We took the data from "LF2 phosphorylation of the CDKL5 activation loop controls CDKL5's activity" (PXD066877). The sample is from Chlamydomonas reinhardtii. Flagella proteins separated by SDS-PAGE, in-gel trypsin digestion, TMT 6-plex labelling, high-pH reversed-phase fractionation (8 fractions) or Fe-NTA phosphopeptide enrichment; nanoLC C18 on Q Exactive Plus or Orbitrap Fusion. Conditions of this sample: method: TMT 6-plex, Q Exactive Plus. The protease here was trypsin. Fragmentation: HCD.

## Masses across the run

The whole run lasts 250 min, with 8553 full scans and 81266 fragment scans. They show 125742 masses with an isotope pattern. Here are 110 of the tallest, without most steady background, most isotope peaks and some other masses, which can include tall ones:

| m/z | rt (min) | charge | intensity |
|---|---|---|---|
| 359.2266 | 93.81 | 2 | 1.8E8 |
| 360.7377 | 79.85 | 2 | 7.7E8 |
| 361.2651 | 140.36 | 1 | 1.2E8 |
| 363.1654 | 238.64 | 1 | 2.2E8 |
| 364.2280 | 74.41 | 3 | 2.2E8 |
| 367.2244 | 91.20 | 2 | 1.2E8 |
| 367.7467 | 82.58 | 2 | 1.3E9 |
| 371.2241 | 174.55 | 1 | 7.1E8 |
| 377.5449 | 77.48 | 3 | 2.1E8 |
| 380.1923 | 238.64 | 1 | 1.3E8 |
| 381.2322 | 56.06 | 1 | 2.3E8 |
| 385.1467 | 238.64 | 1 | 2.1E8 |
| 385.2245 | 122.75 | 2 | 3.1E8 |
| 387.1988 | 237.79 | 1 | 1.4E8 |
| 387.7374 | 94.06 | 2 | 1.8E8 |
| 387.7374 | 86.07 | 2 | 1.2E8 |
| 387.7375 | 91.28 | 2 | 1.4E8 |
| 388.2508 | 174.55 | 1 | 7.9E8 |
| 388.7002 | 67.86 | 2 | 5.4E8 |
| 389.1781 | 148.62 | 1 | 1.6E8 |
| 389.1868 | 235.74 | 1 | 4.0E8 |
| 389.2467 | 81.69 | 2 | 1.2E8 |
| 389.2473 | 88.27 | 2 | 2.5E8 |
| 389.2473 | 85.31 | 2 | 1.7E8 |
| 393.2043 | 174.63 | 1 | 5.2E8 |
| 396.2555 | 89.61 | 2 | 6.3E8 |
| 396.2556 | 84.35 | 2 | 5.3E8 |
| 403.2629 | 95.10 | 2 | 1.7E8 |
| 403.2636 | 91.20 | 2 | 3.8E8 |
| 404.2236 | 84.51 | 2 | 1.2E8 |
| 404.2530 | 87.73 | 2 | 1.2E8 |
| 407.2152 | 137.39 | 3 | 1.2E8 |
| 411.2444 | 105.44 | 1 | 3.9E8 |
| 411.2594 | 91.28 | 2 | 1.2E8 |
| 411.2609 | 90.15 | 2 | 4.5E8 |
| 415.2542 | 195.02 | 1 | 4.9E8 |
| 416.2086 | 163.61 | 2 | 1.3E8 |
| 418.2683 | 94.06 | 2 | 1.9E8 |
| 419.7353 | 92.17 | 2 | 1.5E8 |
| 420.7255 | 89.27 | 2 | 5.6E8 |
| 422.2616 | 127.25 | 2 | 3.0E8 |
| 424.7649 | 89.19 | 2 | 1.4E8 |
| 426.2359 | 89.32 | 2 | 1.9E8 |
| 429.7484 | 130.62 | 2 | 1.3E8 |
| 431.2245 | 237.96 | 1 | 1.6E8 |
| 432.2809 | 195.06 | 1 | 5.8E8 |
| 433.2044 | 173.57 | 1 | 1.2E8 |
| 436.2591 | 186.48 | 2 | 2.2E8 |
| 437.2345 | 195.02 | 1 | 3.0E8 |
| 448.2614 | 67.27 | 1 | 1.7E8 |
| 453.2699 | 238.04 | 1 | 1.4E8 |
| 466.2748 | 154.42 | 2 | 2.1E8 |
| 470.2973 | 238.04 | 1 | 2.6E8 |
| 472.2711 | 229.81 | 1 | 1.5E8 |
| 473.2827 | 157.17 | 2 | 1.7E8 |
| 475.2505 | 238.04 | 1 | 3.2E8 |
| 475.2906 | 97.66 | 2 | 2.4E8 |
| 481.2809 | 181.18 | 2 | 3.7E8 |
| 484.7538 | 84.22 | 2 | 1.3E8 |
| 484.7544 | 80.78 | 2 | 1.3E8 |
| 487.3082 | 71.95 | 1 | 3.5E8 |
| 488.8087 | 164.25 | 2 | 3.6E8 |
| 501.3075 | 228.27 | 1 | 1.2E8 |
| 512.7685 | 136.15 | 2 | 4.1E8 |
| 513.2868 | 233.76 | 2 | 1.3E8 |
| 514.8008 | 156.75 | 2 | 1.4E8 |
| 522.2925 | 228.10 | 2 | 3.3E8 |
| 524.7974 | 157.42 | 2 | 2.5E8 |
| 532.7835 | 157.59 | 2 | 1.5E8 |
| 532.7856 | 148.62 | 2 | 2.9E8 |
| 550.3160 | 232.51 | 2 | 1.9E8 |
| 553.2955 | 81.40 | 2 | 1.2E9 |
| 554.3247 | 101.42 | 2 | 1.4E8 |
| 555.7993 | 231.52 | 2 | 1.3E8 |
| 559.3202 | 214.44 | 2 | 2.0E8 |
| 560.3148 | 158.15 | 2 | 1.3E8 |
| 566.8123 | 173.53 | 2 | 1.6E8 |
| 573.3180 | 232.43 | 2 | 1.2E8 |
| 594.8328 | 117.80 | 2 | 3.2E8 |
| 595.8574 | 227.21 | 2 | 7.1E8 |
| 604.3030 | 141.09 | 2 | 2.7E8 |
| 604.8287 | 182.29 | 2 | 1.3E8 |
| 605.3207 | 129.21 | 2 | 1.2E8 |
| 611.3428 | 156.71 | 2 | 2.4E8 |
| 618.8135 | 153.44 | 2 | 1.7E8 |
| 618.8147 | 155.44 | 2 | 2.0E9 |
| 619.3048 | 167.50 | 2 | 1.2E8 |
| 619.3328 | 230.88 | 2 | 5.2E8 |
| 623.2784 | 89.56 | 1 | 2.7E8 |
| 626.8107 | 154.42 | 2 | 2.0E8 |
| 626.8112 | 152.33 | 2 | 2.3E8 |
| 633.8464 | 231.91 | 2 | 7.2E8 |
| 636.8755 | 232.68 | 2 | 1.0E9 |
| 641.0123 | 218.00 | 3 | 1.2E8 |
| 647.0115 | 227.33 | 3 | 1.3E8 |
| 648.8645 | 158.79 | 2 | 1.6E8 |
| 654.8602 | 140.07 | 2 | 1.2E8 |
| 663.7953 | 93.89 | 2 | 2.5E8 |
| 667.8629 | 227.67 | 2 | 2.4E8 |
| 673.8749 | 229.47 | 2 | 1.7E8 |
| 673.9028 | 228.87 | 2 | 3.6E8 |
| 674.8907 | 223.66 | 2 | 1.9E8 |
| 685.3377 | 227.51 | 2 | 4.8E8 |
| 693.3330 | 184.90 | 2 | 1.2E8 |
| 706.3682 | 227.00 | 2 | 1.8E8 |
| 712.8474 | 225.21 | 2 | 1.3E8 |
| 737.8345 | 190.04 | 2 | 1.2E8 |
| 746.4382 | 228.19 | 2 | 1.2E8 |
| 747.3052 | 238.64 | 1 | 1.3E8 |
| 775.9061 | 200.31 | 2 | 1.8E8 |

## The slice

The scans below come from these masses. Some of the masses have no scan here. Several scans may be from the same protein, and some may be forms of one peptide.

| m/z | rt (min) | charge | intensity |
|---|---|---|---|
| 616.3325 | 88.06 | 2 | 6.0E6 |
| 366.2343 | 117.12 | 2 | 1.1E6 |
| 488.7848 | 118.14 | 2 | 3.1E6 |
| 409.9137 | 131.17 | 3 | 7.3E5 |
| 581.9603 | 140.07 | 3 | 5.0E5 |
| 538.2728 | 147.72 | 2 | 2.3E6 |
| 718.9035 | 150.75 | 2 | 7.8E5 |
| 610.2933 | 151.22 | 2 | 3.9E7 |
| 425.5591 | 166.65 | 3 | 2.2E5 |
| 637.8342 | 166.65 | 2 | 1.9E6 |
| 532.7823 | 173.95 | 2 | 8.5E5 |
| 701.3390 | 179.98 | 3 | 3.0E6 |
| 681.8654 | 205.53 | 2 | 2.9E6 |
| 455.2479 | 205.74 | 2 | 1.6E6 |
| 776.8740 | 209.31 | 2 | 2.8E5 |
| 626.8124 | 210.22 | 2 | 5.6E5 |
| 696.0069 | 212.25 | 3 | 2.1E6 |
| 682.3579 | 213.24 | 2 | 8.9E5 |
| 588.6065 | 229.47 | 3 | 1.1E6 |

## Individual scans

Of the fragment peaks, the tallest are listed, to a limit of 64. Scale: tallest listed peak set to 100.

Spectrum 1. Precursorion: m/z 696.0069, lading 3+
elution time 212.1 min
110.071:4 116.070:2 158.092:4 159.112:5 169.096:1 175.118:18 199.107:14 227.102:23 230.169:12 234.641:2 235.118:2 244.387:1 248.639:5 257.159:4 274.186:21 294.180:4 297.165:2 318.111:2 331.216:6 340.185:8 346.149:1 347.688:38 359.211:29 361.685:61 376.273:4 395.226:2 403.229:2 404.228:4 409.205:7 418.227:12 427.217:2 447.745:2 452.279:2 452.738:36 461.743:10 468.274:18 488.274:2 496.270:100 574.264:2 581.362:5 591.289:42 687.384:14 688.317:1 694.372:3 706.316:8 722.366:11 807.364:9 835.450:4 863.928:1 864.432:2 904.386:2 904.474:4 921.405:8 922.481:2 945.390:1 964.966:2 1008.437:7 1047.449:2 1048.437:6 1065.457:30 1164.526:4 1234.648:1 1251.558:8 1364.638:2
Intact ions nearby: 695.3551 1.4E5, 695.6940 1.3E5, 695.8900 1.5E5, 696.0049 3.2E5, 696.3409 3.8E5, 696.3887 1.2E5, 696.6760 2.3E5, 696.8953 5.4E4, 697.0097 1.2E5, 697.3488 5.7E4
Top hit: [TMT6plex]-EHPELSVGSNTDGMEVR
Match probability: 99%
From: Uncharacterized protein (CHLRE_07g342200v5, A8ITN7)
Peaks accounted for: 175.118 (y_1); 274.186 (y_2); 403.229 (y_3); 591.289 (y_5); 706.316 (y_6); 807.364 (y_7); 921.405 (y_8); 1008.437 (y_9); 1065.457 (y_10); 1164.526 (y_11); 1251.558 (y_12); 1364.638 (y_13); 359.211 (b_1); 496.270 (b_2); 248.639 (b_2++); 297.165 (b_3++); 722.366 (b_4); 361.685 (b_4++); 835.450 (b_5); 418.227 (b_5++); 922.481 (b_6); 461.743 (b_6++); 158.092 (y_1-NH3); 257.159 (y_2-NH3); 574.264 (y_5-NH3); 904.386 (y_8-NH3); 1047.449 (y_10-H2O); 1048.437 (y_10-NH3); 904.474 (b_6-H2O); 452.738 (b_6-H2O++); 331.216 (a_1); 468.274 (a_2); 694.372 (a_4); 199.107 (int(PE-CO)); 227.102 (int(PE)); 235.118 (int(HP)); 318.111 (int(GME)); 340.185 (int(PEL)); 427.217 (int(PELS)); 110.071 (H immonium); 230.169 (cleaved tag)

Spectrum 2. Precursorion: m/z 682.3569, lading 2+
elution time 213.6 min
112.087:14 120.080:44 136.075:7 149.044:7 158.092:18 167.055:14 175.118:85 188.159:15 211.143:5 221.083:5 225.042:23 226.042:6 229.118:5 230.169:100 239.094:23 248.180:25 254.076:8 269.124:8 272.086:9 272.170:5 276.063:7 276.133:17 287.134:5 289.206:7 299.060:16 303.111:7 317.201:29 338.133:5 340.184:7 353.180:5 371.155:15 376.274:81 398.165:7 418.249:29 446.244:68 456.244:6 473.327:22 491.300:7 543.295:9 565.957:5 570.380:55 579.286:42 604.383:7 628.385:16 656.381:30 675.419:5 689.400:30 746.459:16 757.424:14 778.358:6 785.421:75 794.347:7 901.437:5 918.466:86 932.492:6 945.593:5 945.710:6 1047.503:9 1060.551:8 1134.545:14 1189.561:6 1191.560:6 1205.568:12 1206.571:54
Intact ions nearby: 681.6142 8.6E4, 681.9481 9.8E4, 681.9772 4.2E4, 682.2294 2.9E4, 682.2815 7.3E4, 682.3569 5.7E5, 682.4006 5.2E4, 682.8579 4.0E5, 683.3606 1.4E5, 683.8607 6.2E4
Top hit: [TMT6plex]-SEPLEFQQ[Deamidated]R
Match probability: 99%
From: Uncharacterized protein (CHLRE_01g015850v5, A8HPK6)
Peaks accounted for: 175.118 (y_1); 579.286 (y_4); 918.466 (y_7); 1047.503 (y_8); 317.201 (b_1); 446.244 (b_2); 543.295 (b_3); 656.381 (b_4); 785.421 (b_5); 932.492 (b_6); 1060.551 (b_7); 158.092 (y_1-NH3); 287.134 (y_2-NH3); 901.437 (y_7-NH3); 289.206 (a_1); 418.249 (a_2); 628.385 (a_4); 757.424 (a_5); 211.143 (int(PL)); 276.133 (int(FQ)); 340.184 (int(EPL)); 112.087 (R-NH3 immonium); 120.080 (F immonium); 230.169 (cleaved tag)

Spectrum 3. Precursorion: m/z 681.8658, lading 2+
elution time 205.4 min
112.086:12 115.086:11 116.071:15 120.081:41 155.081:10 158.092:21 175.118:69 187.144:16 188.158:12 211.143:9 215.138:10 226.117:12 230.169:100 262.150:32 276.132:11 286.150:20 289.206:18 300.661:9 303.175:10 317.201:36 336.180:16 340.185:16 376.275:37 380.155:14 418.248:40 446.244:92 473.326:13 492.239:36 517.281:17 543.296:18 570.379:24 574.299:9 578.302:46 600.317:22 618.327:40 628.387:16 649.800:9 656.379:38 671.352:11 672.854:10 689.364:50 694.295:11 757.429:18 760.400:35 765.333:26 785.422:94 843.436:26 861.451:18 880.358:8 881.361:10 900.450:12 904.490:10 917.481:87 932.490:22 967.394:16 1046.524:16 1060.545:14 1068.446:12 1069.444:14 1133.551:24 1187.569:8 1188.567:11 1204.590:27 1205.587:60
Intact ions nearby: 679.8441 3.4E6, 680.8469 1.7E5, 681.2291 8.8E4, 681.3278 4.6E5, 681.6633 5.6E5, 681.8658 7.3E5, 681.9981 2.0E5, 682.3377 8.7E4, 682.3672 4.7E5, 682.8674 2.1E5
Compared with scan 2, this peptide measures about 0.98 Da lighter. Recurring here: scan 2's b_1, b_2, b_3, b_4, b_5, b_6, b_7 and y_1. Shifted by that mass: scan 2's y_4 to 578.302, y_7 to 917.481, y_8 to 1046.524.
Top hit: [TMT6plex]-SEPLEFQQR
Match probability: 99%
From: Uncharacterized protein (CHLRE_01g015850v5, A8HPK6)
Peaks accounted for: 175.118 (y_1); 303.175 (y_2); 578.302 (y_4); 917.481 (y_7); 1046.524 (y_8); 317.201 (b_1); 446.244 (b_2); 543.296 (b_3); 656.379 (b_4); 785.422 (b_5); 932.490 (b_6); 1060.545 (b_7); 158.092 (y_1-NH3); 286.150 (y_2-NH3); 900.450 (y_7-NH3); 289.206 (a_1); 418.248 (a_2); 628.387 (a_4); 757.429 (a_5); 904.490 (a_6); 672.854 (prec-H2O++); 211.143 (int(PL)); 276.132 (int(FQ)); 340.185 (int(EPL)); 112.086 (R-NH3 immonium); 120.081 (F immonium); 230.169 (cleaved tag)
Probable co-eluting peptide: [TMT6plex]-SEATAATLTSDASDTESR (3+), giving 262.150 (y_2); 492.239 (y_4); 517.281 (b_3); 618.327 (b_4); 689.364 (b_5); 694.295 (y_6); 760.400 (b_6); 765.333 (y_7); 861.451 (b_7); 880.358 (y_8); 967.394 (y_9); 1068.446 (y_10)

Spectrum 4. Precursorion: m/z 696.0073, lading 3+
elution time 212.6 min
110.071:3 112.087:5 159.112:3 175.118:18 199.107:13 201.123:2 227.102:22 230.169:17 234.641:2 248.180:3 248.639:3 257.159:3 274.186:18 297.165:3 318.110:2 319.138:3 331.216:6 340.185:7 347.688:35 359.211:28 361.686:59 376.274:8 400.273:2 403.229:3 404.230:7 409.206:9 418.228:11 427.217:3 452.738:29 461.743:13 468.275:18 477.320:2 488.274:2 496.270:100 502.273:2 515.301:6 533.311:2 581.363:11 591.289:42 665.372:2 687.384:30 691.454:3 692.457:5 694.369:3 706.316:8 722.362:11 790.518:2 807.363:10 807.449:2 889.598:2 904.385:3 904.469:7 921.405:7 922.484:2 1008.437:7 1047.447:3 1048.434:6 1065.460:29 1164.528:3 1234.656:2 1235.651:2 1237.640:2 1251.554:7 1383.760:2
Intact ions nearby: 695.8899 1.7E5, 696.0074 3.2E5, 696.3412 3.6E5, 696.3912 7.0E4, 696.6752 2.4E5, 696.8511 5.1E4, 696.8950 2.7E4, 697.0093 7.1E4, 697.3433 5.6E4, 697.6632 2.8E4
The same precursor as scan 1. Shared peaks include scan 1's y_5, y_6, y_7, y_8, y_9, y_10, y_11 and y_12.
Top hit: [TMT6plex]-EHPELSVGSNTDGMEVR
Match probability: 99%
From: Uncharacterized protein (CHLRE_07g342200v5, A8ITN7)
Peaks accounted for: 175.118 (y_1); 274.186 (y_2); 403.229 (y_3); 591.289 (y_5); 706.316 (y_6); 807.363 (y_7); 921.405 (y_8); 1008.437 (y_9); 1065.460 (y_10); 1164.528 (y_11); 1251.554 (y_12); 359.211 (b_1); 496.270 (b_2); 248.639 (b_2++); 297.165 (b_3++); 722.362 (b_4); 361.686 (b_4++); 418.228 (b_5++); 922.484 (b_6); 461.743 (b_6++); 257.159 (y_2-NH3); 904.385 (y_8-NH3); 1047.447 (y_10-H2O); 1048.434 (y_10-NH3); 904.469 (b_6-H2O); 452.738 (b_6-H2O++); 502.273 (b_7-H2O++); 331.216 (a_1); 468.275 (a_2); 694.369 (a_4); 199.107 (int(PE-CO)); 201.123 (int(LS)); 227.102 (int(PE)); 318.110 (int(GME)); 340.185 (int(PEL)); 427.217 (int(PELS)); 110.071 (H immonium); 112.087 (R-NH3 immonium); 230.169 (cleaved tag)

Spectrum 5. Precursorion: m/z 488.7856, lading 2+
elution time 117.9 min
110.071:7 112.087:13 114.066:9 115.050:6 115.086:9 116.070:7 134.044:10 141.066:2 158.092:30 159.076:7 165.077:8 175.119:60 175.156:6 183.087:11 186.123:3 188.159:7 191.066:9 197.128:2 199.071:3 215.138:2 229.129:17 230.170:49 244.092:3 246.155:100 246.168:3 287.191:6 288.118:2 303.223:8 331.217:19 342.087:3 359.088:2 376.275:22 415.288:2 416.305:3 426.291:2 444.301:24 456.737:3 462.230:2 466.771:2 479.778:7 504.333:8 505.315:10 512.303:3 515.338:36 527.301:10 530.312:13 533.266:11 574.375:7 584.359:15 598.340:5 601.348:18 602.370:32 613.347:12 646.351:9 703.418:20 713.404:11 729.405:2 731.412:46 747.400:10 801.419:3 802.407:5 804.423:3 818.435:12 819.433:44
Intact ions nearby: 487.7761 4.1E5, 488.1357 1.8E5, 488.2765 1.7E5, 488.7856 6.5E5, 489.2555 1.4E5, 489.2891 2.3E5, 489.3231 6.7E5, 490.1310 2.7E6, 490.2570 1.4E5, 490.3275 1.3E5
Top hit: [TMT6plex]-TIASEAR
Match probability: 99%
From: Uncharacterized protein (CHLRE_07g342200v5, A8ITN7)
Peaks accounted for: 175.119 (y_1); 246.155 (y_2); 462.230 (y_4); 533.266 (y_5); 646.351 (y_6); 331.217 (b_1); 444.301 (b_2); 515.338 (b_3); 602.370 (b_4); 731.412 (b_5); 158.092 (y_1-NH3); 229.129 (y_2-NH3); 426.291 (b_2-H2O); 584.359 (b_4-H2O); 713.404 (b_5-H2O); 303.223 (a_1); 416.305 (a_2); 574.375 (a_4); 703.418 (a_5); 479.778 (prec-H2O++); 141.066 (int(AS-H2O)); 159.076 (int(AS)); 288.118 (int(ASE)); 112.087 (R-NH3 immonium); 230.170 (cleaved tag)

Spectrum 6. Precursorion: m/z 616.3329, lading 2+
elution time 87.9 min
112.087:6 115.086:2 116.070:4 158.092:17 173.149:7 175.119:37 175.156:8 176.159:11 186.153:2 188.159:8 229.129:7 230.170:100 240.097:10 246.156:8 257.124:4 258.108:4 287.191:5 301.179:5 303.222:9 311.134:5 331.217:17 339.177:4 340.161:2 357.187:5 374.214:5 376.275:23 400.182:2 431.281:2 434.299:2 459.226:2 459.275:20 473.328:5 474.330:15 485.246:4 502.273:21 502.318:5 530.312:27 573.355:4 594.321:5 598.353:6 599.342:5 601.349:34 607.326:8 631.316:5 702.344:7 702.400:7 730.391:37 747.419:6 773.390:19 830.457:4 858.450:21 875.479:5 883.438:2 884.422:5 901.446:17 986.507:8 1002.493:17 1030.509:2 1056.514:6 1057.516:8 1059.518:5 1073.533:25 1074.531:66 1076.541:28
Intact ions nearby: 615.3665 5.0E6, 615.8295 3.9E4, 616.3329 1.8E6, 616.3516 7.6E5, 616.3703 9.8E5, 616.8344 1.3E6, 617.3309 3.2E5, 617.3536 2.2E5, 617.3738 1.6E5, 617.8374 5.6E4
Top hit: [TMT6plex]-TQAAEQQAR
Match probability: 99%
From: Uncharacterized protein (CHLRE_14g613800v5, A0A2K3CXF9)
Peaks accounted for: 175.119 (y_1); 246.156 (y_2); 374.214 (y_3); 502.273 (y_4); 631.316 (y_5); 773.390 (y_7); 901.446 (y_8); 331.217 (b_1); 459.275 (b_2); 530.312 (b_3); 601.349 (b_4); 730.391 (b_5); 858.450 (b_6); 986.507 (b_7); 158.092 (y_1-NH3); 229.129 (y_2-NH3); 357.187 (y_3-NH3); 485.246 (y_4-NH3); 883.438 (y_8-H2O); 884.422 (y_8-NH3); 303.222 (a_1); 431.281 (a_2); 502.318 (a_3); 573.355 (a_4); 702.400 (a_5); 830.457 (a_6); 607.326 (prec-H2O++); 240.097 (int(EQ-H2O)); 257.124 (int(QQ)); 258.108 (int(EQ)); 400.182 (int(QAAE)); 112.087 (R-NH3 immonium); 230.170 (cleaved tag)

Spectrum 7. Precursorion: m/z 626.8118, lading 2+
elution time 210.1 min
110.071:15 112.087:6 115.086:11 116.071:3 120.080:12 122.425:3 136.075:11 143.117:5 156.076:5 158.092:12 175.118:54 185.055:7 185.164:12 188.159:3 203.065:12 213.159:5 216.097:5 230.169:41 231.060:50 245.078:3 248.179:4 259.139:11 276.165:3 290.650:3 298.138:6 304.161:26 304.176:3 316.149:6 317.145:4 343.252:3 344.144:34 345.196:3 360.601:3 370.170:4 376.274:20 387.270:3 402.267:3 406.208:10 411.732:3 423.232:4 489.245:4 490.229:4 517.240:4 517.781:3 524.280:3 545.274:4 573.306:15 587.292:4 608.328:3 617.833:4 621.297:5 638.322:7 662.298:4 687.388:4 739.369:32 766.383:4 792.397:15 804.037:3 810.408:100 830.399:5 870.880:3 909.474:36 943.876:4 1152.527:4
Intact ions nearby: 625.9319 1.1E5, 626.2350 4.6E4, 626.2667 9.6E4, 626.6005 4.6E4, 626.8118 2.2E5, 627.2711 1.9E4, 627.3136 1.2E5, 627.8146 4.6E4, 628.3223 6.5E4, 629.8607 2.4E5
Top hit: DDLVATNTFTR
Match probability: 99%
From: Uncharacterized protein (CHLRE_01g015850v5, A8HPK6)
Peaks accounted for: 175.118 (y_1); 276.165 (y_2); 423.232 (y_3); 524.280 (y_4); 638.322 (y_5); 739.369 (y_6); 810.408 (y_7); 909.474 (y_8); 231.060 (b_2); 344.144 (b_3); 158.092 (y_1-NH3); 259.139 (y_2-NH3); 406.208 (y_3-NH3); 621.297 (y_5-NH3); 792.397 (y_7-H2O); 203.065 (a_2); 316.149 (a_3); 185.164 (int(LV-CO)); 213.159 (int(LV)); 216.097 (int(TN)); 317.145 (int(TNT)); 112.087 (R-NH3 immonium); 120.080 (F immonium)

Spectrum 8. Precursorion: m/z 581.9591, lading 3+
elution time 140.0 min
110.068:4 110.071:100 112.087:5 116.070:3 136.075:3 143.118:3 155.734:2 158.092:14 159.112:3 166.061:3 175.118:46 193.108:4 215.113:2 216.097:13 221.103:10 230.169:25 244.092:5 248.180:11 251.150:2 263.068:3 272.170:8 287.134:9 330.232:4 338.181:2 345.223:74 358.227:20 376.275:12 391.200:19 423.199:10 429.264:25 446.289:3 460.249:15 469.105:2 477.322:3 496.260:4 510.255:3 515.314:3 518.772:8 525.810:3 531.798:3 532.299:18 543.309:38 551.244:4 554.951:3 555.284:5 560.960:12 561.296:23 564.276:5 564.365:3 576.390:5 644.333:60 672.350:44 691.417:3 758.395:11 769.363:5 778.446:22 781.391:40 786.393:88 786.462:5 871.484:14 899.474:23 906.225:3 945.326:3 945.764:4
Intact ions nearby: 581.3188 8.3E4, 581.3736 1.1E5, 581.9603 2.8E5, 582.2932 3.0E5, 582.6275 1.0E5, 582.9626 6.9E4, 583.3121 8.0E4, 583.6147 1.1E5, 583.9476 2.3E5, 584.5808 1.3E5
Top hit: [TMT6plex]-GAANENIHM[Oxidation]TDGIR
Match probability: 99%
From: Uncharacterized protein (CHLRE_01g015850v5, A8HPK6)
Peaks accounted for: 175.118 (y_1); 345.223 (y_3); 460.249 (y_4); 561.296 (y_5); 423.199 (y_7++); 358.227 (b_2); 429.264 (b_3); 543.309 (b_4); 672.350 (b_5); 786.393 (b_6); 899.474 (b_7); 518.772 (b_8++); 158.092 (y_1-NH3); 644.333 (y_6-CH4SO); 781.391 (y_7-CH4SO); 391.200 (y_7-CH4SO++); 769.363 (b_6-NH3); 510.255 (b_8-NH3++); 330.232 (a_2); 515.314 (a_4); 758.395 (a_6); 871.484 (a_7); 216.097 (int(NE-CO)); 244.092 (int(NE)); 251.150 (int(IH)); 110.071 (H immonium); 112.087 (R-NH3 immonium); 230.169 (cleaved tag)

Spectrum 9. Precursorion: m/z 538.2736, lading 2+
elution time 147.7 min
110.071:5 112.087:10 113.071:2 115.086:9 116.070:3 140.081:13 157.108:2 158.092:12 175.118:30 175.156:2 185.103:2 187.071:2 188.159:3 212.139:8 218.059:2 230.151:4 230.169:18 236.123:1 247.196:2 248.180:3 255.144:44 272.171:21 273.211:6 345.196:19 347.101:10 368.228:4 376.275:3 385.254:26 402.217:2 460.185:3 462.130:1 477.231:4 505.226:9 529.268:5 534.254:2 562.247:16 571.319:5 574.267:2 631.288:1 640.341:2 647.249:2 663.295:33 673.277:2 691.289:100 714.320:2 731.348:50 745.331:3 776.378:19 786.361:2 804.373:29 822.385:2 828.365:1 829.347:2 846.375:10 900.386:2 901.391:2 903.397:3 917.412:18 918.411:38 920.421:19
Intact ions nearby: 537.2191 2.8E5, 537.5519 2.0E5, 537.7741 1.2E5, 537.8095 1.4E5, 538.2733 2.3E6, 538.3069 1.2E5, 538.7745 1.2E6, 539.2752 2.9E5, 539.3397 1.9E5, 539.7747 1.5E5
Top hit: [TMT6plex]-DC[Carbamidomethyl]GELPR
Match probability: 99%
From: Importin subunit alpha (CHLRE_04g224650v5, A0A2K3DUH7)
Peaks accounted for: 175.118 (y_1); 272.171 (y_2); 385.254 (y_3); 571.319 (y_5); 731.348 (y_6); 345.196 (b_1); 505.226 (b_2); 562.247 (b_3); 691.289 (b_4); 804.373 (b_5); 157.108 (y_1-H2O); 158.092 (y_1-NH3); 255.144 (y_2-NH3); 368.228 (y_3-NH3); 714.320 (y_6-NH3); 673.277 (b_4-H2O); 786.361 (b_5-H2O); 477.231 (a_2); 534.254 (a_3); 663.295 (a_4); 776.378 (a_5); 529.268 (prec-H2O++); 187.071 (int(GE)); 218.059 (int(C[Carbamidomethyl]G)); 347.101 (int(C[Carbamidomethyl]GE)); 460.185 (int(C[Carbamidomethyl]GEL)); 112.087 (R-NH3 immonium); 230.169 (cleaved tag)

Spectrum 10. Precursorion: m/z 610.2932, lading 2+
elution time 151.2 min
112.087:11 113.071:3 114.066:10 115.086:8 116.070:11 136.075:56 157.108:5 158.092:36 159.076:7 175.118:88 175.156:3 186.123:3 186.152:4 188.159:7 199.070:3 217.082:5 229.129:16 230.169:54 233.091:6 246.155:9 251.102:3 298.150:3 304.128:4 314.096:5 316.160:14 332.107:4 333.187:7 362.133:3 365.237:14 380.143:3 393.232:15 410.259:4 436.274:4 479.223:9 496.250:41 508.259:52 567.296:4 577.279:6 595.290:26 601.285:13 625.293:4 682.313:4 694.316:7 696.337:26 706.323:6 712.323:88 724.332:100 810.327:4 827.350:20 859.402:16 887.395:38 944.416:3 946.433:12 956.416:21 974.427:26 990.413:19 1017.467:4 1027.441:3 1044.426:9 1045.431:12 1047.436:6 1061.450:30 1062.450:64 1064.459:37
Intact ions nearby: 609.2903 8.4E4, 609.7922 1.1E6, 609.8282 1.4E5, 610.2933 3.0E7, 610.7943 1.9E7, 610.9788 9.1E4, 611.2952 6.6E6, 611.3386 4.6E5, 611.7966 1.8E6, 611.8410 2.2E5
Top hit: [TMT6plex]-YDSEYSAR
Match probability: 99%
From: Uncharacterized protein (CHLRE_01g015850v5, A8HPK6)
Peaks accounted for: 175.118 (y_1); 246.155 (y_2); 333.187 (y_3); 496.250 (y_4); 625.293 (y_5); 712.323 (y_6); 827.350 (y_7); 393.232 (b_1); 508.259 (b_2); 595.290 (b_3); 724.332 (b_4); 887.395 (b_5); 974.427 (b_6); 157.108 (y_1-H2O); 158.092 (y_1-NH3); 229.129 (y_2-NH3); 316.160 (y_3-NH3); 479.223 (y_4-NH3); 694.316 (y_6-H2O); 810.327 (y_7-NH3); 577.279 (b_3-H2O); 706.323 (b_4-H2O); 956.416 (b_6-H2O); 365.237 (a_1); 567.296 (a_3); 696.337 (a_4); 859.402 (a_5); 946.433 (a_6); 601.285 (prec-H2O++); 159.076 (int(SA)); 199.070 (int(SE-H2O)); 217.082 (int(SE)); 233.091 (int(YS-H2O)); 251.102 (int(YS)); 314.096 (int(DSE-H2O)); 332.107 (int(DSE)); 362.133 (int(SEY-H2O)); 380.143 (int(SEY)); 112.087 (R-NH3 immonium); 136.075 (Y immonium); 230.169 (cleaved tag)

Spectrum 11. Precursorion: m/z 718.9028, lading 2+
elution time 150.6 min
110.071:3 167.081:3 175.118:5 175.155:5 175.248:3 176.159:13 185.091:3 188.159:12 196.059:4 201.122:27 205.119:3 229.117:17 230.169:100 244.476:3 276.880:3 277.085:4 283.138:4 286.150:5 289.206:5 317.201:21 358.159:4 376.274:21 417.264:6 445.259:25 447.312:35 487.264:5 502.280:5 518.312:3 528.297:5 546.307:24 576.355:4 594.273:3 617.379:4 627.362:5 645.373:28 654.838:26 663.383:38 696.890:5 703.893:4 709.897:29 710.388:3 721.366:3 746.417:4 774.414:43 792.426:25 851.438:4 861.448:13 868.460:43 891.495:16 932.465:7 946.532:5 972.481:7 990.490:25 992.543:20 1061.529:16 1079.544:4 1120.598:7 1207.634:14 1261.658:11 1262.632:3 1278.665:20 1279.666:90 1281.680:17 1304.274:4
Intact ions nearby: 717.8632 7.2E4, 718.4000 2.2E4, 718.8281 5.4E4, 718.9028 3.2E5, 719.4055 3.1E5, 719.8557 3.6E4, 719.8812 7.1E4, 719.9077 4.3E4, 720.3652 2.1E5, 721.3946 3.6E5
Top hit: [TMT6plex]-SQTVESEAK[TMT6plex]
Match probability: 99%
From: T-complex protein 1 subunit alpha (CHLRE_10g439100v5, A8IIP9)
Peaks accounted for: 376.274 (y_1); 447.312 (y_2); 576.355 (y_3); 663.383 (y_4); 792.426 (y_5); 891.495 (y_6); 992.543 (y_7); 1120.598 (y_8); 317.201 (b_1); 445.259 (b_2); 546.307 (b_3); 645.373 (b_4); 774.414 (b_5); 861.448 (b_6); 990.490 (b_7); 1061.529 (b_8); 528.297 (b_3-H2O); 627.362 (b_4-H2O); 972.481 (b_7-H2O); 289.206 (a_1); 417.264 (a_2); 518.312 (a_3); 617.379 (a_4); 746.417 (a_5); 709.897 (prec-H2O++); 710.388 (prec-NH3++); 201.122 (int(TV)); 229.117 (int(VE)); 230.169 (cleaved tag)

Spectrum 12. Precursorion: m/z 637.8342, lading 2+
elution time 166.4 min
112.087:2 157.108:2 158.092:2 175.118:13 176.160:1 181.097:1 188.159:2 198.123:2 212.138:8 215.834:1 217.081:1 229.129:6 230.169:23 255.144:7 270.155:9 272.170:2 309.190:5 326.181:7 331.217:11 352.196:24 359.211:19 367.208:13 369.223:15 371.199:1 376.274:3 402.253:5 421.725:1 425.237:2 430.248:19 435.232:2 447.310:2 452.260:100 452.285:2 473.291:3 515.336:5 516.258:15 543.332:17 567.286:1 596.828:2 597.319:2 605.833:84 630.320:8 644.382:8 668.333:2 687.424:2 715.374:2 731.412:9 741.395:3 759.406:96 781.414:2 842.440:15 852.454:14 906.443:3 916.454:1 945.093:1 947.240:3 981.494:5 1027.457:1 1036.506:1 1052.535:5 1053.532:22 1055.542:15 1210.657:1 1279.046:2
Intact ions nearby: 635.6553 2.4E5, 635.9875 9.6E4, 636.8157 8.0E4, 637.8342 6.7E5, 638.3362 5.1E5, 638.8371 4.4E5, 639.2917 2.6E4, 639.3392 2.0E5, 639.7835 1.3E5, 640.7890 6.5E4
Top hit: [TMT6plex]-EALTDM[Oxidation]PPR
Match probability: 99%
From: Uncharacterized protein (CHLRE_07g342200v5, A8ITN7)
Peaks accounted for: 175.118 (y_1); 272.170 (y_2); 369.223 (y_3); 516.258 (y_4); 916.454 (y_8); 359.211 (b_1); 430.248 (b_2); 543.332 (b_3); 644.382 (b_4); 759.406 (b_5); 906.443 (b_6); 157.108 (y_1-H2O); 158.092 (y_1-NH3); 255.144 (y_2-NH3); 352.196 (y_3-NH3); 452.260 (y_4-CH4SO); 567.286 (y_5-CH4SO); 668.333 (y_6-CH4SO); 781.414 (y_7-CH4SO); 852.454 (y_8-CH4SO); 741.395 (b_5-H2O); 842.440 (b_6-CH4SO); 331.217 (a_1); 402.253 (a_2); 515.336 (a_3); 731.412 (a_5); 605.833 (prec-CH4SO++); 112.087 (R-NH3 immonium); 230.169 (cleaved tag)

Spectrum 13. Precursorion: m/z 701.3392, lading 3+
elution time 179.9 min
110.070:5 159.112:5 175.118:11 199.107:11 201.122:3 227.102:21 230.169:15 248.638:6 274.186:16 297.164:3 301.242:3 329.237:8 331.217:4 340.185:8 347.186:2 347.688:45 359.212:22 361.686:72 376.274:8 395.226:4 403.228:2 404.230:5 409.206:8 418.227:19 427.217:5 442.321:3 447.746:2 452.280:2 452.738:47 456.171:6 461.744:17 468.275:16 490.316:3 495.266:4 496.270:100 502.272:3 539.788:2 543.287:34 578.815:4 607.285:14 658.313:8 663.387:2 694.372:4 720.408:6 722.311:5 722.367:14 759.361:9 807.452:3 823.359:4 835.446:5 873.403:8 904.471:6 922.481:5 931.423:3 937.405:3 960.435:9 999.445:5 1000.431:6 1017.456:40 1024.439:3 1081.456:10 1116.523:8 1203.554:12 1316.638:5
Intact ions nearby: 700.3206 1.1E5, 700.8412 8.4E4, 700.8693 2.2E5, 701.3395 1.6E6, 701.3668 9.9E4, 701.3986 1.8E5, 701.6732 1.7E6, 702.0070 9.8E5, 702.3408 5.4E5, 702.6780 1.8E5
Against scan 4, the neutral mass is about 16.00 Da heavier. Recurring here: that scan's b_4, b_4++, b_5++, b_6, b_6++, y_1, y_2 and y_3. Moved by the same mass: that scan's y_5 to 607.285, y_6 to 722.311, y_7 to 823.359, y_8 to 937.405, y_9 to 1024.439.
Top hit: [TMT6plex]-EHPELSVGSNTDGM[Oxidation]EVR
Match probability: 99%
From: Uncharacterized protein (CHLRE_07g342200v5, A8ITN7)
Peaks accounted for: 175.118 (y_1); 274.186 (y_2); 403.228 (y_3); 607.285 (y_5); 722.311 (y_6); 823.359 (y_7); 937.405 (y_8); 1024.439 (y_9); 1081.456 (y_10); 359.212 (b_1); 496.270 (b_2); 248.638 (b_2++); 297.164 (b_3++); 722.367 (b_4); 361.686 (b_4++); 835.446 (b_5); 418.227 (b_5++); 922.481 (b_6); 461.744 (b_6++); 539.788 (b_8++); 543.287 (y_5-CH4SO); 658.313 (y_6-CH4SO); 759.361 (y_7-CH4SO); 873.403 (y_8-CH4SO); 960.435 (y_9-CH4SO); 1017.456 (y_10-CH4SO); 1116.523 (y_11-CH4SO); 1203.554 (y_12-CH4SO); 1316.638 (y_13-CH4SO); 904.471 (b_6-H2O); 452.738 (b_6-H2O++); 502.272 (b_7-H2O++); 331.217 (a_1); 468.275 (a_2); 694.372 (a_4); 807.452 (a_5); 199.107 (int(PE-CO)); 201.122 (int(LS)); 227.102 (int(PE)); 340.185 (int(PEL)); 427.217 (int(PELS)); 110.070 (H immonium); 230.169 (cleaved tag)

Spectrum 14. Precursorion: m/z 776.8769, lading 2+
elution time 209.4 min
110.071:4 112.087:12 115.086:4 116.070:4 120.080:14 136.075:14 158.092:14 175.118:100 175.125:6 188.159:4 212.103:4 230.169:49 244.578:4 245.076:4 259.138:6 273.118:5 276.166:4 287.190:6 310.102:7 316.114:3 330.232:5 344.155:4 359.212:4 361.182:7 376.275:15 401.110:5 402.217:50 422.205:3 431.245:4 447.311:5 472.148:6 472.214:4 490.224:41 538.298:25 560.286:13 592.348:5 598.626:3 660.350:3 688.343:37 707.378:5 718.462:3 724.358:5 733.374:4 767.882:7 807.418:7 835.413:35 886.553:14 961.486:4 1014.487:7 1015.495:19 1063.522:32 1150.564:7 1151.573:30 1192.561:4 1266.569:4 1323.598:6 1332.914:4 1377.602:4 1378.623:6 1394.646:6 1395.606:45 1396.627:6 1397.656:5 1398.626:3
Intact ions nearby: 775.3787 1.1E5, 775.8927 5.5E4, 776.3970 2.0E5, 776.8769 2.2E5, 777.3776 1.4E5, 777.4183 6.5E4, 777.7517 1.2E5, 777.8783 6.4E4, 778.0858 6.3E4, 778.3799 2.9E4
Top hit: [TMT6plex]-GGSEQFIDEADR
Match probability: 99%
From: T-complex protein 1 subunit eta (CHLRE_01g026550v5, A0A2K3E6E9)
Peaks accounted for: 175.118 (y_1); 361.182 (y_3); 490.224 (y_4); 287.190 (b_1); 431.245 (b_3); 560.286 (b_4); 688.343 (b_5); 835.413 (b_6); 1063.522 (b_8); 1192.561 (b_9); 1378.623 (b_11); 158.092 (y_1-NH3); 273.118 (y_2-NH3); 344.155 (y_3-NH3); 472.214 (y_4-H2O); 660.350 (a_5); 807.418 (a_6); 245.076 (int(DE)); 316.114 (int(DEA)); 112.087 (R-NH3 immonium); 120.080 (F immonium); 230.169 (cleaved tag)

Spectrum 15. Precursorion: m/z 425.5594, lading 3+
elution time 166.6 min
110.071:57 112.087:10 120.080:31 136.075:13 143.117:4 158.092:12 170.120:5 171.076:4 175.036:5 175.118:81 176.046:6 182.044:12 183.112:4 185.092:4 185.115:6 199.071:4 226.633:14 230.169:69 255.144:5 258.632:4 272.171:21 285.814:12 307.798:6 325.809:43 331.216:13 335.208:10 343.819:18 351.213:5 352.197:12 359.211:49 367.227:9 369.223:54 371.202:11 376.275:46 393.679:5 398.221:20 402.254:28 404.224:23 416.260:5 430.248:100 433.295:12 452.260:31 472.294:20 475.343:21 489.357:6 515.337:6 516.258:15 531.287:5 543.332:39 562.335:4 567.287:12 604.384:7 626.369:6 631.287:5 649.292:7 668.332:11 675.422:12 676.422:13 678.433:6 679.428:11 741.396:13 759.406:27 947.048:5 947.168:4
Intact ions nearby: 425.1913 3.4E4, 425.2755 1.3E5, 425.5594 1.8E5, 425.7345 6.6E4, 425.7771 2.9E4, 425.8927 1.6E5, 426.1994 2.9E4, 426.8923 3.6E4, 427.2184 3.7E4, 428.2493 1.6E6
The same neutral mass as scan 12, in a different charge state and at about the same time. Recurring here: scan 12's b_1, b_2, b_3, b_5, y_1, y_2, y_3 and y_4.
Top hit: [TMT6plex]-EALTDM[Oxidation]PPR
Match probability: 99%
From: Uncharacterized protein (CHLRE_07g342200v5, A8ITN7)
Peaks accounted for: 175.118 (y_1); 272.171 (y_2); 369.223 (y_3); 185.115 (y_3++); 516.258 (y_4); 258.632 (y_4++); 631.287 (y_5); 359.211 (b_1); 430.248 (b_2); 543.332 (b_3); 759.406 (b_5); 158.092 (y_1-NH3); 255.144 (y_2-NH3); 351.213 (y_3-H2O); 352.197 (y_3-NH3); 452.260 (y_4-CH4SO); 226.633 (y_4-CH4SO++); 567.287 (y_5-CH4SO); 668.332 (y_6-CH4SO); 626.369 (b_4-H2O); 741.396 (b_5-H2O); 331.216 (a_1); 402.254 (a_2); 515.337 (a_3); 404.224 (prec-CH4SO+++); 112.087 (R-NH3 immonium); 230.169 (cleaved tag)

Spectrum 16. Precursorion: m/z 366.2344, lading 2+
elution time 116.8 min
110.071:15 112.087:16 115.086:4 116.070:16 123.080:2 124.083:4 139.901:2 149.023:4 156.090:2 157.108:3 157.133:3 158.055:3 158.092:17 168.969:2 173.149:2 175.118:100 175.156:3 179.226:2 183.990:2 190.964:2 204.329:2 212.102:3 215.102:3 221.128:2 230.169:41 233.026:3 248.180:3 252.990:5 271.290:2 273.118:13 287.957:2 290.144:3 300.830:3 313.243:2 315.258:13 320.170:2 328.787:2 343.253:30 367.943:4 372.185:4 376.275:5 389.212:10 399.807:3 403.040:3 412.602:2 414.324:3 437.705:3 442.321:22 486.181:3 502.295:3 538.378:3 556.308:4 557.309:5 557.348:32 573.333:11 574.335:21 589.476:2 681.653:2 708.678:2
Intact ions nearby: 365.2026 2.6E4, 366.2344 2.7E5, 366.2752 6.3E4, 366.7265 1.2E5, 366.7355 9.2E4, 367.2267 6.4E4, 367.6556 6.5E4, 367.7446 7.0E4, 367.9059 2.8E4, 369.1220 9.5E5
Top hit: none found

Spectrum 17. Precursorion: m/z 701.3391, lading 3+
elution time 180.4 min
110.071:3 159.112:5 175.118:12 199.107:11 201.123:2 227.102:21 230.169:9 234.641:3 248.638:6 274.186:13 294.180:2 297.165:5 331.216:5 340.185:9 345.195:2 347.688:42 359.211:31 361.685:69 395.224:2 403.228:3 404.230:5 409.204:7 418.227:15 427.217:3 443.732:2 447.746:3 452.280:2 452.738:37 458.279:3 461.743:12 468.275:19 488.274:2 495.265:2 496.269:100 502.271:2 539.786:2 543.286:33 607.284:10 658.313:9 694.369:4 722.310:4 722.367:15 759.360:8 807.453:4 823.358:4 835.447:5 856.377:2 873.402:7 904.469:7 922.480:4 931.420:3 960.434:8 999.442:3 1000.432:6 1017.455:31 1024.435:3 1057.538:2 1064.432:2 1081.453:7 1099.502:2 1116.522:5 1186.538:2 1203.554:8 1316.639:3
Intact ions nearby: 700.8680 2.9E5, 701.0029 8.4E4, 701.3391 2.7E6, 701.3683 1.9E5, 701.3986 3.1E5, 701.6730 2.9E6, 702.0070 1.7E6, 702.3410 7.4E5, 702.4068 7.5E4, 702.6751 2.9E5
The same precursor as scan 13. Recurring here: scan 13's y_1, y_2, y_3, y_5, y_6, y_7, y_9 and y_10.
Top hit: [TMT6plex]-EHPELSVGSNTDGM[Oxidation]EVR
Match probability: 99%
From: Uncharacterized protein (CHLRE_07g342200v5, A8ITN7)
Peaks accounted for: 175.118 (y_1); 274.186 (y_2); 403.228 (y_3); 607.284 (y_5); 722.310 (y_6); 823.358 (y_7); 1024.435 (y_9); 1081.453 (y_10); 359.211 (b_1); 496.269 (b_2); 248.638 (b_2++); 297.165 (b_3++); 722.367 (b_4); 361.685 (b_4++); 835.447 (b_5); 418.227 (b_5++); 922.480 (b_6); 461.743 (b_6++); 539.786 (b_8++); 543.286 (y_5-CH4SO); 658.313 (y_6-CH4SO); 759.360 (y_7-CH4SO); 873.402 (y_8-CH4SO); 960.434 (y_9-CH4SO); 1017.455 (y_10-CH4SO); 1064.432 (y_10-NH3); 1116.522 (y_11-CH4SO); 1203.554 (y_12-CH4SO); 1316.639 (y_13-CH4SO); 904.469 (b_6-H2O); 452.738 (b_6-H2O++); 502.271 (b_7-H2O++); 331.216 (a_1); 468.275 (a_2); 694.369 (a_4); 807.453 (a_5); 199.107 (int(PE-CO)); 201.123 (int(LS)); 227.102 (int(PE)); 340.185 (int(PEL)); 427.217 (int(PELS)); 110.071 (H immonium); 230.169 (cleaved tag)

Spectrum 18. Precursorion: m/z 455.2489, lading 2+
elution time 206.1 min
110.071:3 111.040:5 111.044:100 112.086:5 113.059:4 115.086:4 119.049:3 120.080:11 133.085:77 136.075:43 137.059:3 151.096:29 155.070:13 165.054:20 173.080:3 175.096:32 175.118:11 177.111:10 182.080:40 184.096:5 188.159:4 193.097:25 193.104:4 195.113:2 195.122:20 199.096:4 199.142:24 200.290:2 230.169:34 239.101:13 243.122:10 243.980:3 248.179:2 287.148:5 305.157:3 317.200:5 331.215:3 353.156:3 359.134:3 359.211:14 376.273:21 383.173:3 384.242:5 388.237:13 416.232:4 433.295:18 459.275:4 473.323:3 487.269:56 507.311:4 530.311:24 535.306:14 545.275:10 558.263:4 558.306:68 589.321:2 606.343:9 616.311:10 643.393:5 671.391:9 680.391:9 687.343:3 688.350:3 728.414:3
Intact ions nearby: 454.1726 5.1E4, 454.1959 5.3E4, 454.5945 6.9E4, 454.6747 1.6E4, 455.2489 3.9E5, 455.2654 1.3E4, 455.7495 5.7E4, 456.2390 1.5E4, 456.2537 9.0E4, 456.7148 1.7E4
Top hit: [TMT6plex]-SAAALM[Oxidation]T
Match probability: 50%
From: PGG domain-containing protein (CHLRE_04g219650v5, A0A2K3DU42), if the peptide is right
Peaks accounted for: 317.200 (b_1); 388.237 (b_2); 459.275 (b_3); 530.311 (b_4); 643.393 (b_5); 230.169 (cleaved tag)

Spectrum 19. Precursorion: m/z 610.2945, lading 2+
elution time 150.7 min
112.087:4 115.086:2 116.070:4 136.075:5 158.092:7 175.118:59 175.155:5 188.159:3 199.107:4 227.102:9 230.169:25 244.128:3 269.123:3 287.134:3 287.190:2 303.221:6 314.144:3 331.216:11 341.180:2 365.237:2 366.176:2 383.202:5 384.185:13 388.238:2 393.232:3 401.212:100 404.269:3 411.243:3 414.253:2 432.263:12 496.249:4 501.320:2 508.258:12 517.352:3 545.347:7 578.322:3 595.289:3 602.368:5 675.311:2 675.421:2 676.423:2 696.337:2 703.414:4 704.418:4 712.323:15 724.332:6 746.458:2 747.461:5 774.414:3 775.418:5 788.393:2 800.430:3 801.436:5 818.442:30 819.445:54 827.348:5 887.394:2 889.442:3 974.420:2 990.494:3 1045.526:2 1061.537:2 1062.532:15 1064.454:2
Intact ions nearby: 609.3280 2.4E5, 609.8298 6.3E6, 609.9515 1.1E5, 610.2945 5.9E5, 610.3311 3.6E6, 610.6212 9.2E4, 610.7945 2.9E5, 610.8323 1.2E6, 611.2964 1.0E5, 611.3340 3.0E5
Same precursor as scan 10. Recurring here: scan 10's b_3, b_4, b_5, b_6, y_1, y_4, y_6 and y_7.
Top hit: [TMT6plex]-YDSEYSAR
Match probability: 99%
From: Uncharacterized protein (CHLRE_01g015850v5, A8HPK6)
Peaks accounted for: 175.118 (y_1); 496.249 (y_4); 712.323 (y_6); 827.348 (y_7); 393.232 (b_1); 508.258 (b_2); 595.289 (b_3); 724.332 (b_4); 887.394 (b_5); 974.420 (b_6); 158.092 (y_1-NH3); 365.237 (a_1); 696.337 (a_4); 112.087 (R-NH3 immonium); 136.075 (Y immonium); 230.169 (cleaved tag)
Probable co-eluting peptide: [TMT6plex]-TTLGTDPER (2+), giving 401.212 (y_3); 432.263 (b_2); 545.347 (b_3); 602.368 (b_4); 703.414 (b_5); 818.442 (b_6)

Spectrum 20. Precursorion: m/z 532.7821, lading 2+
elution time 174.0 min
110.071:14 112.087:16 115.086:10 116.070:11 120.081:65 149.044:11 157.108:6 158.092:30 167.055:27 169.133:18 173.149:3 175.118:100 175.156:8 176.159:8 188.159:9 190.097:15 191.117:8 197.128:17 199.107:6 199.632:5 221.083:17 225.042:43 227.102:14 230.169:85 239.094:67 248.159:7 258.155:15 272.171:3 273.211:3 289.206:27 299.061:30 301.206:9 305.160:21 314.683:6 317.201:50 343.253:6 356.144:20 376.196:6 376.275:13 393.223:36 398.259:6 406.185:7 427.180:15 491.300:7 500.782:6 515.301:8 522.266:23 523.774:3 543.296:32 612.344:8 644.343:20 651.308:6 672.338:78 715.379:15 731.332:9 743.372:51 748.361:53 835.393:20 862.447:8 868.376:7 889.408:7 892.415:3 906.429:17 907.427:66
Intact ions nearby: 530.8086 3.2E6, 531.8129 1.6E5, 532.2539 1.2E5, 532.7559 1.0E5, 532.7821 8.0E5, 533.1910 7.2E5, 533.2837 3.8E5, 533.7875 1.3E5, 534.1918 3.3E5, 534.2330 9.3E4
Top hit: [TMT6plex]-SPEEAFR
Match probability: 99%
From: Uncharacterized protein (CHLRE_07g342200v5, A8ITN7)
Peaks accounted for: 175.118 (y_1); 393.223 (y_3); 522.266 (y_4); 651.308 (y_5); 748.361 (y_6); 317.201 (b_1); 543.296 (b_3); 672.338 (b_4); 743.372 (b_5); 157.108 (y_1-H2O); 158.092 (y_1-NH3); 305.160 (y_2-NH3); 376.196 (y_3-NH3); 731.332 (y_6-NH3); 289.206 (a_1); 515.301 (a_3); 644.343 (a_4); 715.379 (a_5); 523.774 (prec-H2O++); 199.107 (int(PE-CO)); 227.102 (int(PE)); 356.144 (int(PEE)); 427.180 (int(PEEA)); 112.087 (R-NH3 immonium); 120.081 (F immonium); 230.169 (cleaved tag)

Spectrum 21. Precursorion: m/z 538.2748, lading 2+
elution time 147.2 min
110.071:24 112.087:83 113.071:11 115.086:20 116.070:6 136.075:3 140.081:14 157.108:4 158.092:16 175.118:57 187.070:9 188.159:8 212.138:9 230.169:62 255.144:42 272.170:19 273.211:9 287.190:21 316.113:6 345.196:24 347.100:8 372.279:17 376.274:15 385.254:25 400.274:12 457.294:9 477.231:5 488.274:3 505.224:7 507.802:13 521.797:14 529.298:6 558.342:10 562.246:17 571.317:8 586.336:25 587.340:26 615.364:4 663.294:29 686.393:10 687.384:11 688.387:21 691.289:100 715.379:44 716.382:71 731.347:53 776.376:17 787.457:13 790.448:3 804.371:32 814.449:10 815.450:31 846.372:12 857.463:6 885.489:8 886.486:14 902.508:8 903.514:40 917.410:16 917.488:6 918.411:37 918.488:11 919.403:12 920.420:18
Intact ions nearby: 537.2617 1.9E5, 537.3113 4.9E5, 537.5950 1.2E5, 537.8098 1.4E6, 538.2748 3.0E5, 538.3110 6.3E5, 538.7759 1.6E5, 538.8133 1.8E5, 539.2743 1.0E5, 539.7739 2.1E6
The same precursor as scan 9. Shared peaks include scan 9's b_3, b_4, b_5, y_1, y_2, y_3, y_5 and y_6.
Top hit: [TMT6plex]-DC[Carbamidomethyl]GELPR
Match probability: 99%
From: Importin subunit alpha (CHLRE_04g224650v5, A0A2K3DUH7)
Peaks accounted for: 175.118 (y_1); 272.170 (y_2); 385.254 (y_3); 571.317 (y_5); 731.347 (y_6); 345.196 (b_1); 505.224 (b_2); 562.246 (b_3); 691.289 (b_4); 804.371 (b_5); 157.108 (y_1-H2O); 158.092 (y_1-NH3); 255.144 (y_2-NH3); 477.231 (a_2); 663.294 (a_4); 776.376 (a_5); 347.100 (int(C[Carbamidomethyl]GE)); 112.087 (R-NH3 immonium); 230.169 (cleaved tag)

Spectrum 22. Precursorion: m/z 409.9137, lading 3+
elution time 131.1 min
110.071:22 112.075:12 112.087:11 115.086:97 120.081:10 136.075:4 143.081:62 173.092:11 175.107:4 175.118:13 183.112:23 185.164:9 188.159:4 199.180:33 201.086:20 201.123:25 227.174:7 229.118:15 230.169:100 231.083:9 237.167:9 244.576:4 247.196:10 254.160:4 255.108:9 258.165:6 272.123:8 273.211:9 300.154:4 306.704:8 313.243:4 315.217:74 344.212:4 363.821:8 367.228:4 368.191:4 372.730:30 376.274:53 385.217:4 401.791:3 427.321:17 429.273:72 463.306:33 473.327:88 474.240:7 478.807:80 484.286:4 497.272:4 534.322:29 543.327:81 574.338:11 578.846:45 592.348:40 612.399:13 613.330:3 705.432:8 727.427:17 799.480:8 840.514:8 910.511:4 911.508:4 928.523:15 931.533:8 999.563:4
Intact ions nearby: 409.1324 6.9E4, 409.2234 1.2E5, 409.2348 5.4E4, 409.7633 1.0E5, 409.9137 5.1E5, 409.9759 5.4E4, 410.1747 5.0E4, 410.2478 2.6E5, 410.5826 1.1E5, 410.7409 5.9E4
Top hit: AAEVLDRPK[TMT6plex]
Match probability: 99%
From: Importin subunit alpha (CHLRE_04g224650v5, A0A2K3DUH7)
Peaks accounted for: 376.274 (y_1); 473.327 (y_2); 237.167 (y_2++); 315.217 (y_3++); 372.730 (y_4++); 429.273 (y_5++); 478.807 (y_6++); 543.327 (y_7++); 578.846 (y_8++); 143.081 (b_2); 272.123 (b_3); 612.399 (y_3-NH3); 306.704 (y_3-NH3++); 727.427 (y_4-NH3); 840.514 (y_5-NH3); 534.322 (y_7-H2O++); 115.086 (a_2); 173.092 (int(AE-CO)); 201.086 (int(AE)); 201.123 (int(EV-CO)); 229.118 (int(EV)); 254.160 (int(RP)); 300.154 (int(AEV)); 385.217 (int(LDR)); 484.286 (int(VLDR)); 112.087 (R-NH3 immonium); 230.169 (cleaved tag)

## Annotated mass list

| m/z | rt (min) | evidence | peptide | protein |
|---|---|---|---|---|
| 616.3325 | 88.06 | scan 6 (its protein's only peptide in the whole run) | [TMT6plex]-TQAAEQQAR | Uncharacterized protein (A0A2K3CXF9) (rests on one peptide) |
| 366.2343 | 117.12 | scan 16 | unlabelled | - |
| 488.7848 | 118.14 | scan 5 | [TMT6plex]-TIASEAR | Uncharacterized protein (A8ITN7) |
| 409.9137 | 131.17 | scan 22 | AAEVLDRPK[TMT6plex] | Importin subunit alpha (A0A2K3DUH7) |
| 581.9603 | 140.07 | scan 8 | [TMT6plex]-GAANENIHM[Oxidation]TDGIR | Uncharacterized protein (A8HPK6) |
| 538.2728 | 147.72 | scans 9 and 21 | [TMT6plex]-DC[Carbamidomethyl]GELPR | Importin subunit alpha (A0A2K3DUH7) |
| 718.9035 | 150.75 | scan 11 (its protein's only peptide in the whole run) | [TMT6plex]-SQTVESEAK[TMT6plex] | T-complex protein 1 subunit alpha (A8IIP9) (rests on one peptide) |
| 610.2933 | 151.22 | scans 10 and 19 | [TMT6plex]-YDSEYSAR | Uncharacterized protein (A8HPK6) |
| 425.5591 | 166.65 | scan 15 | [TMT6plex]-EALTDM[Oxidation]PPR | Uncharacterized protein (A8ITN7) |
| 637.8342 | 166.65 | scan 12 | [TMT6plex]-EALTDM[Oxidation]PPR | Uncharacterized protein (A8ITN7) |
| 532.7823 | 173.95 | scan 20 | [TMT6plex]-SPEEAFR | Uncharacterized protein (A8ITN7) |
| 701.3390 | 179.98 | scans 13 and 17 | [TMT6plex]-EHPELSVGSNTDGM[Oxidation]EVR | Uncharacterized protein (A8ITN7) |
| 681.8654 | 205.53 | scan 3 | [TMT6plex]-SEPLEFQQR | Uncharacterized protein (A8HPK6) |
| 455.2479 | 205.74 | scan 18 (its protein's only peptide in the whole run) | [TMT6plex]-SAAALM[Oxidation]T (only a guess) | PGG domain-containing protein (A0A2K3DU42), if the peptide is right (rests on one peptide) |
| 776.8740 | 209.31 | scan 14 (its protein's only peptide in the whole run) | [TMT6plex]-GGSEQFIDEADR | T-complex protein 1 subunit eta (A0A2K3E6E9) (rests on one peptide) |
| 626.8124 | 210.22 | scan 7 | DDLVATNTFTR | Uncharacterized protein (A8HPK6) |
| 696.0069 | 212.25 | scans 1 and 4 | [TMT6plex]-EHPELSVGSNTDGMEVR | Uncharacterized protein (A8ITN7) |
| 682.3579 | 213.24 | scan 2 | [TMT6plex]-SEPLEFQQ[Deamidated]R | Uncharacterized protein (A8HPK6) |
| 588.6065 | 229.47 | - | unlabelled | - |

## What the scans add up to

- Scans 1, 4, 5, 12, 13, 15, 17 and 20: 4 peptides of Uncharacterized protein (CHLRE_07g342200v5, A8ITN7). These scans cover residues 210-226, 261-269, 362-368 and 630-636 of its 647 residues.
- Scans 2, 3, 7, 8, 10 and 19: 4 peptides of Uncharacterized protein (CHLRE_01g015850v5, A8HPK6). These scans cover residues 2-15, 143-150, 244-252 and 281-291 of its 312 residues.
- Scans 9, 21 and 22: 2 peptides of Importin subunit alpha (CHLRE_04g224650v5, A0A2K3DUH7). These scans cover residues 272-280 and 474-480 of its 500 residues.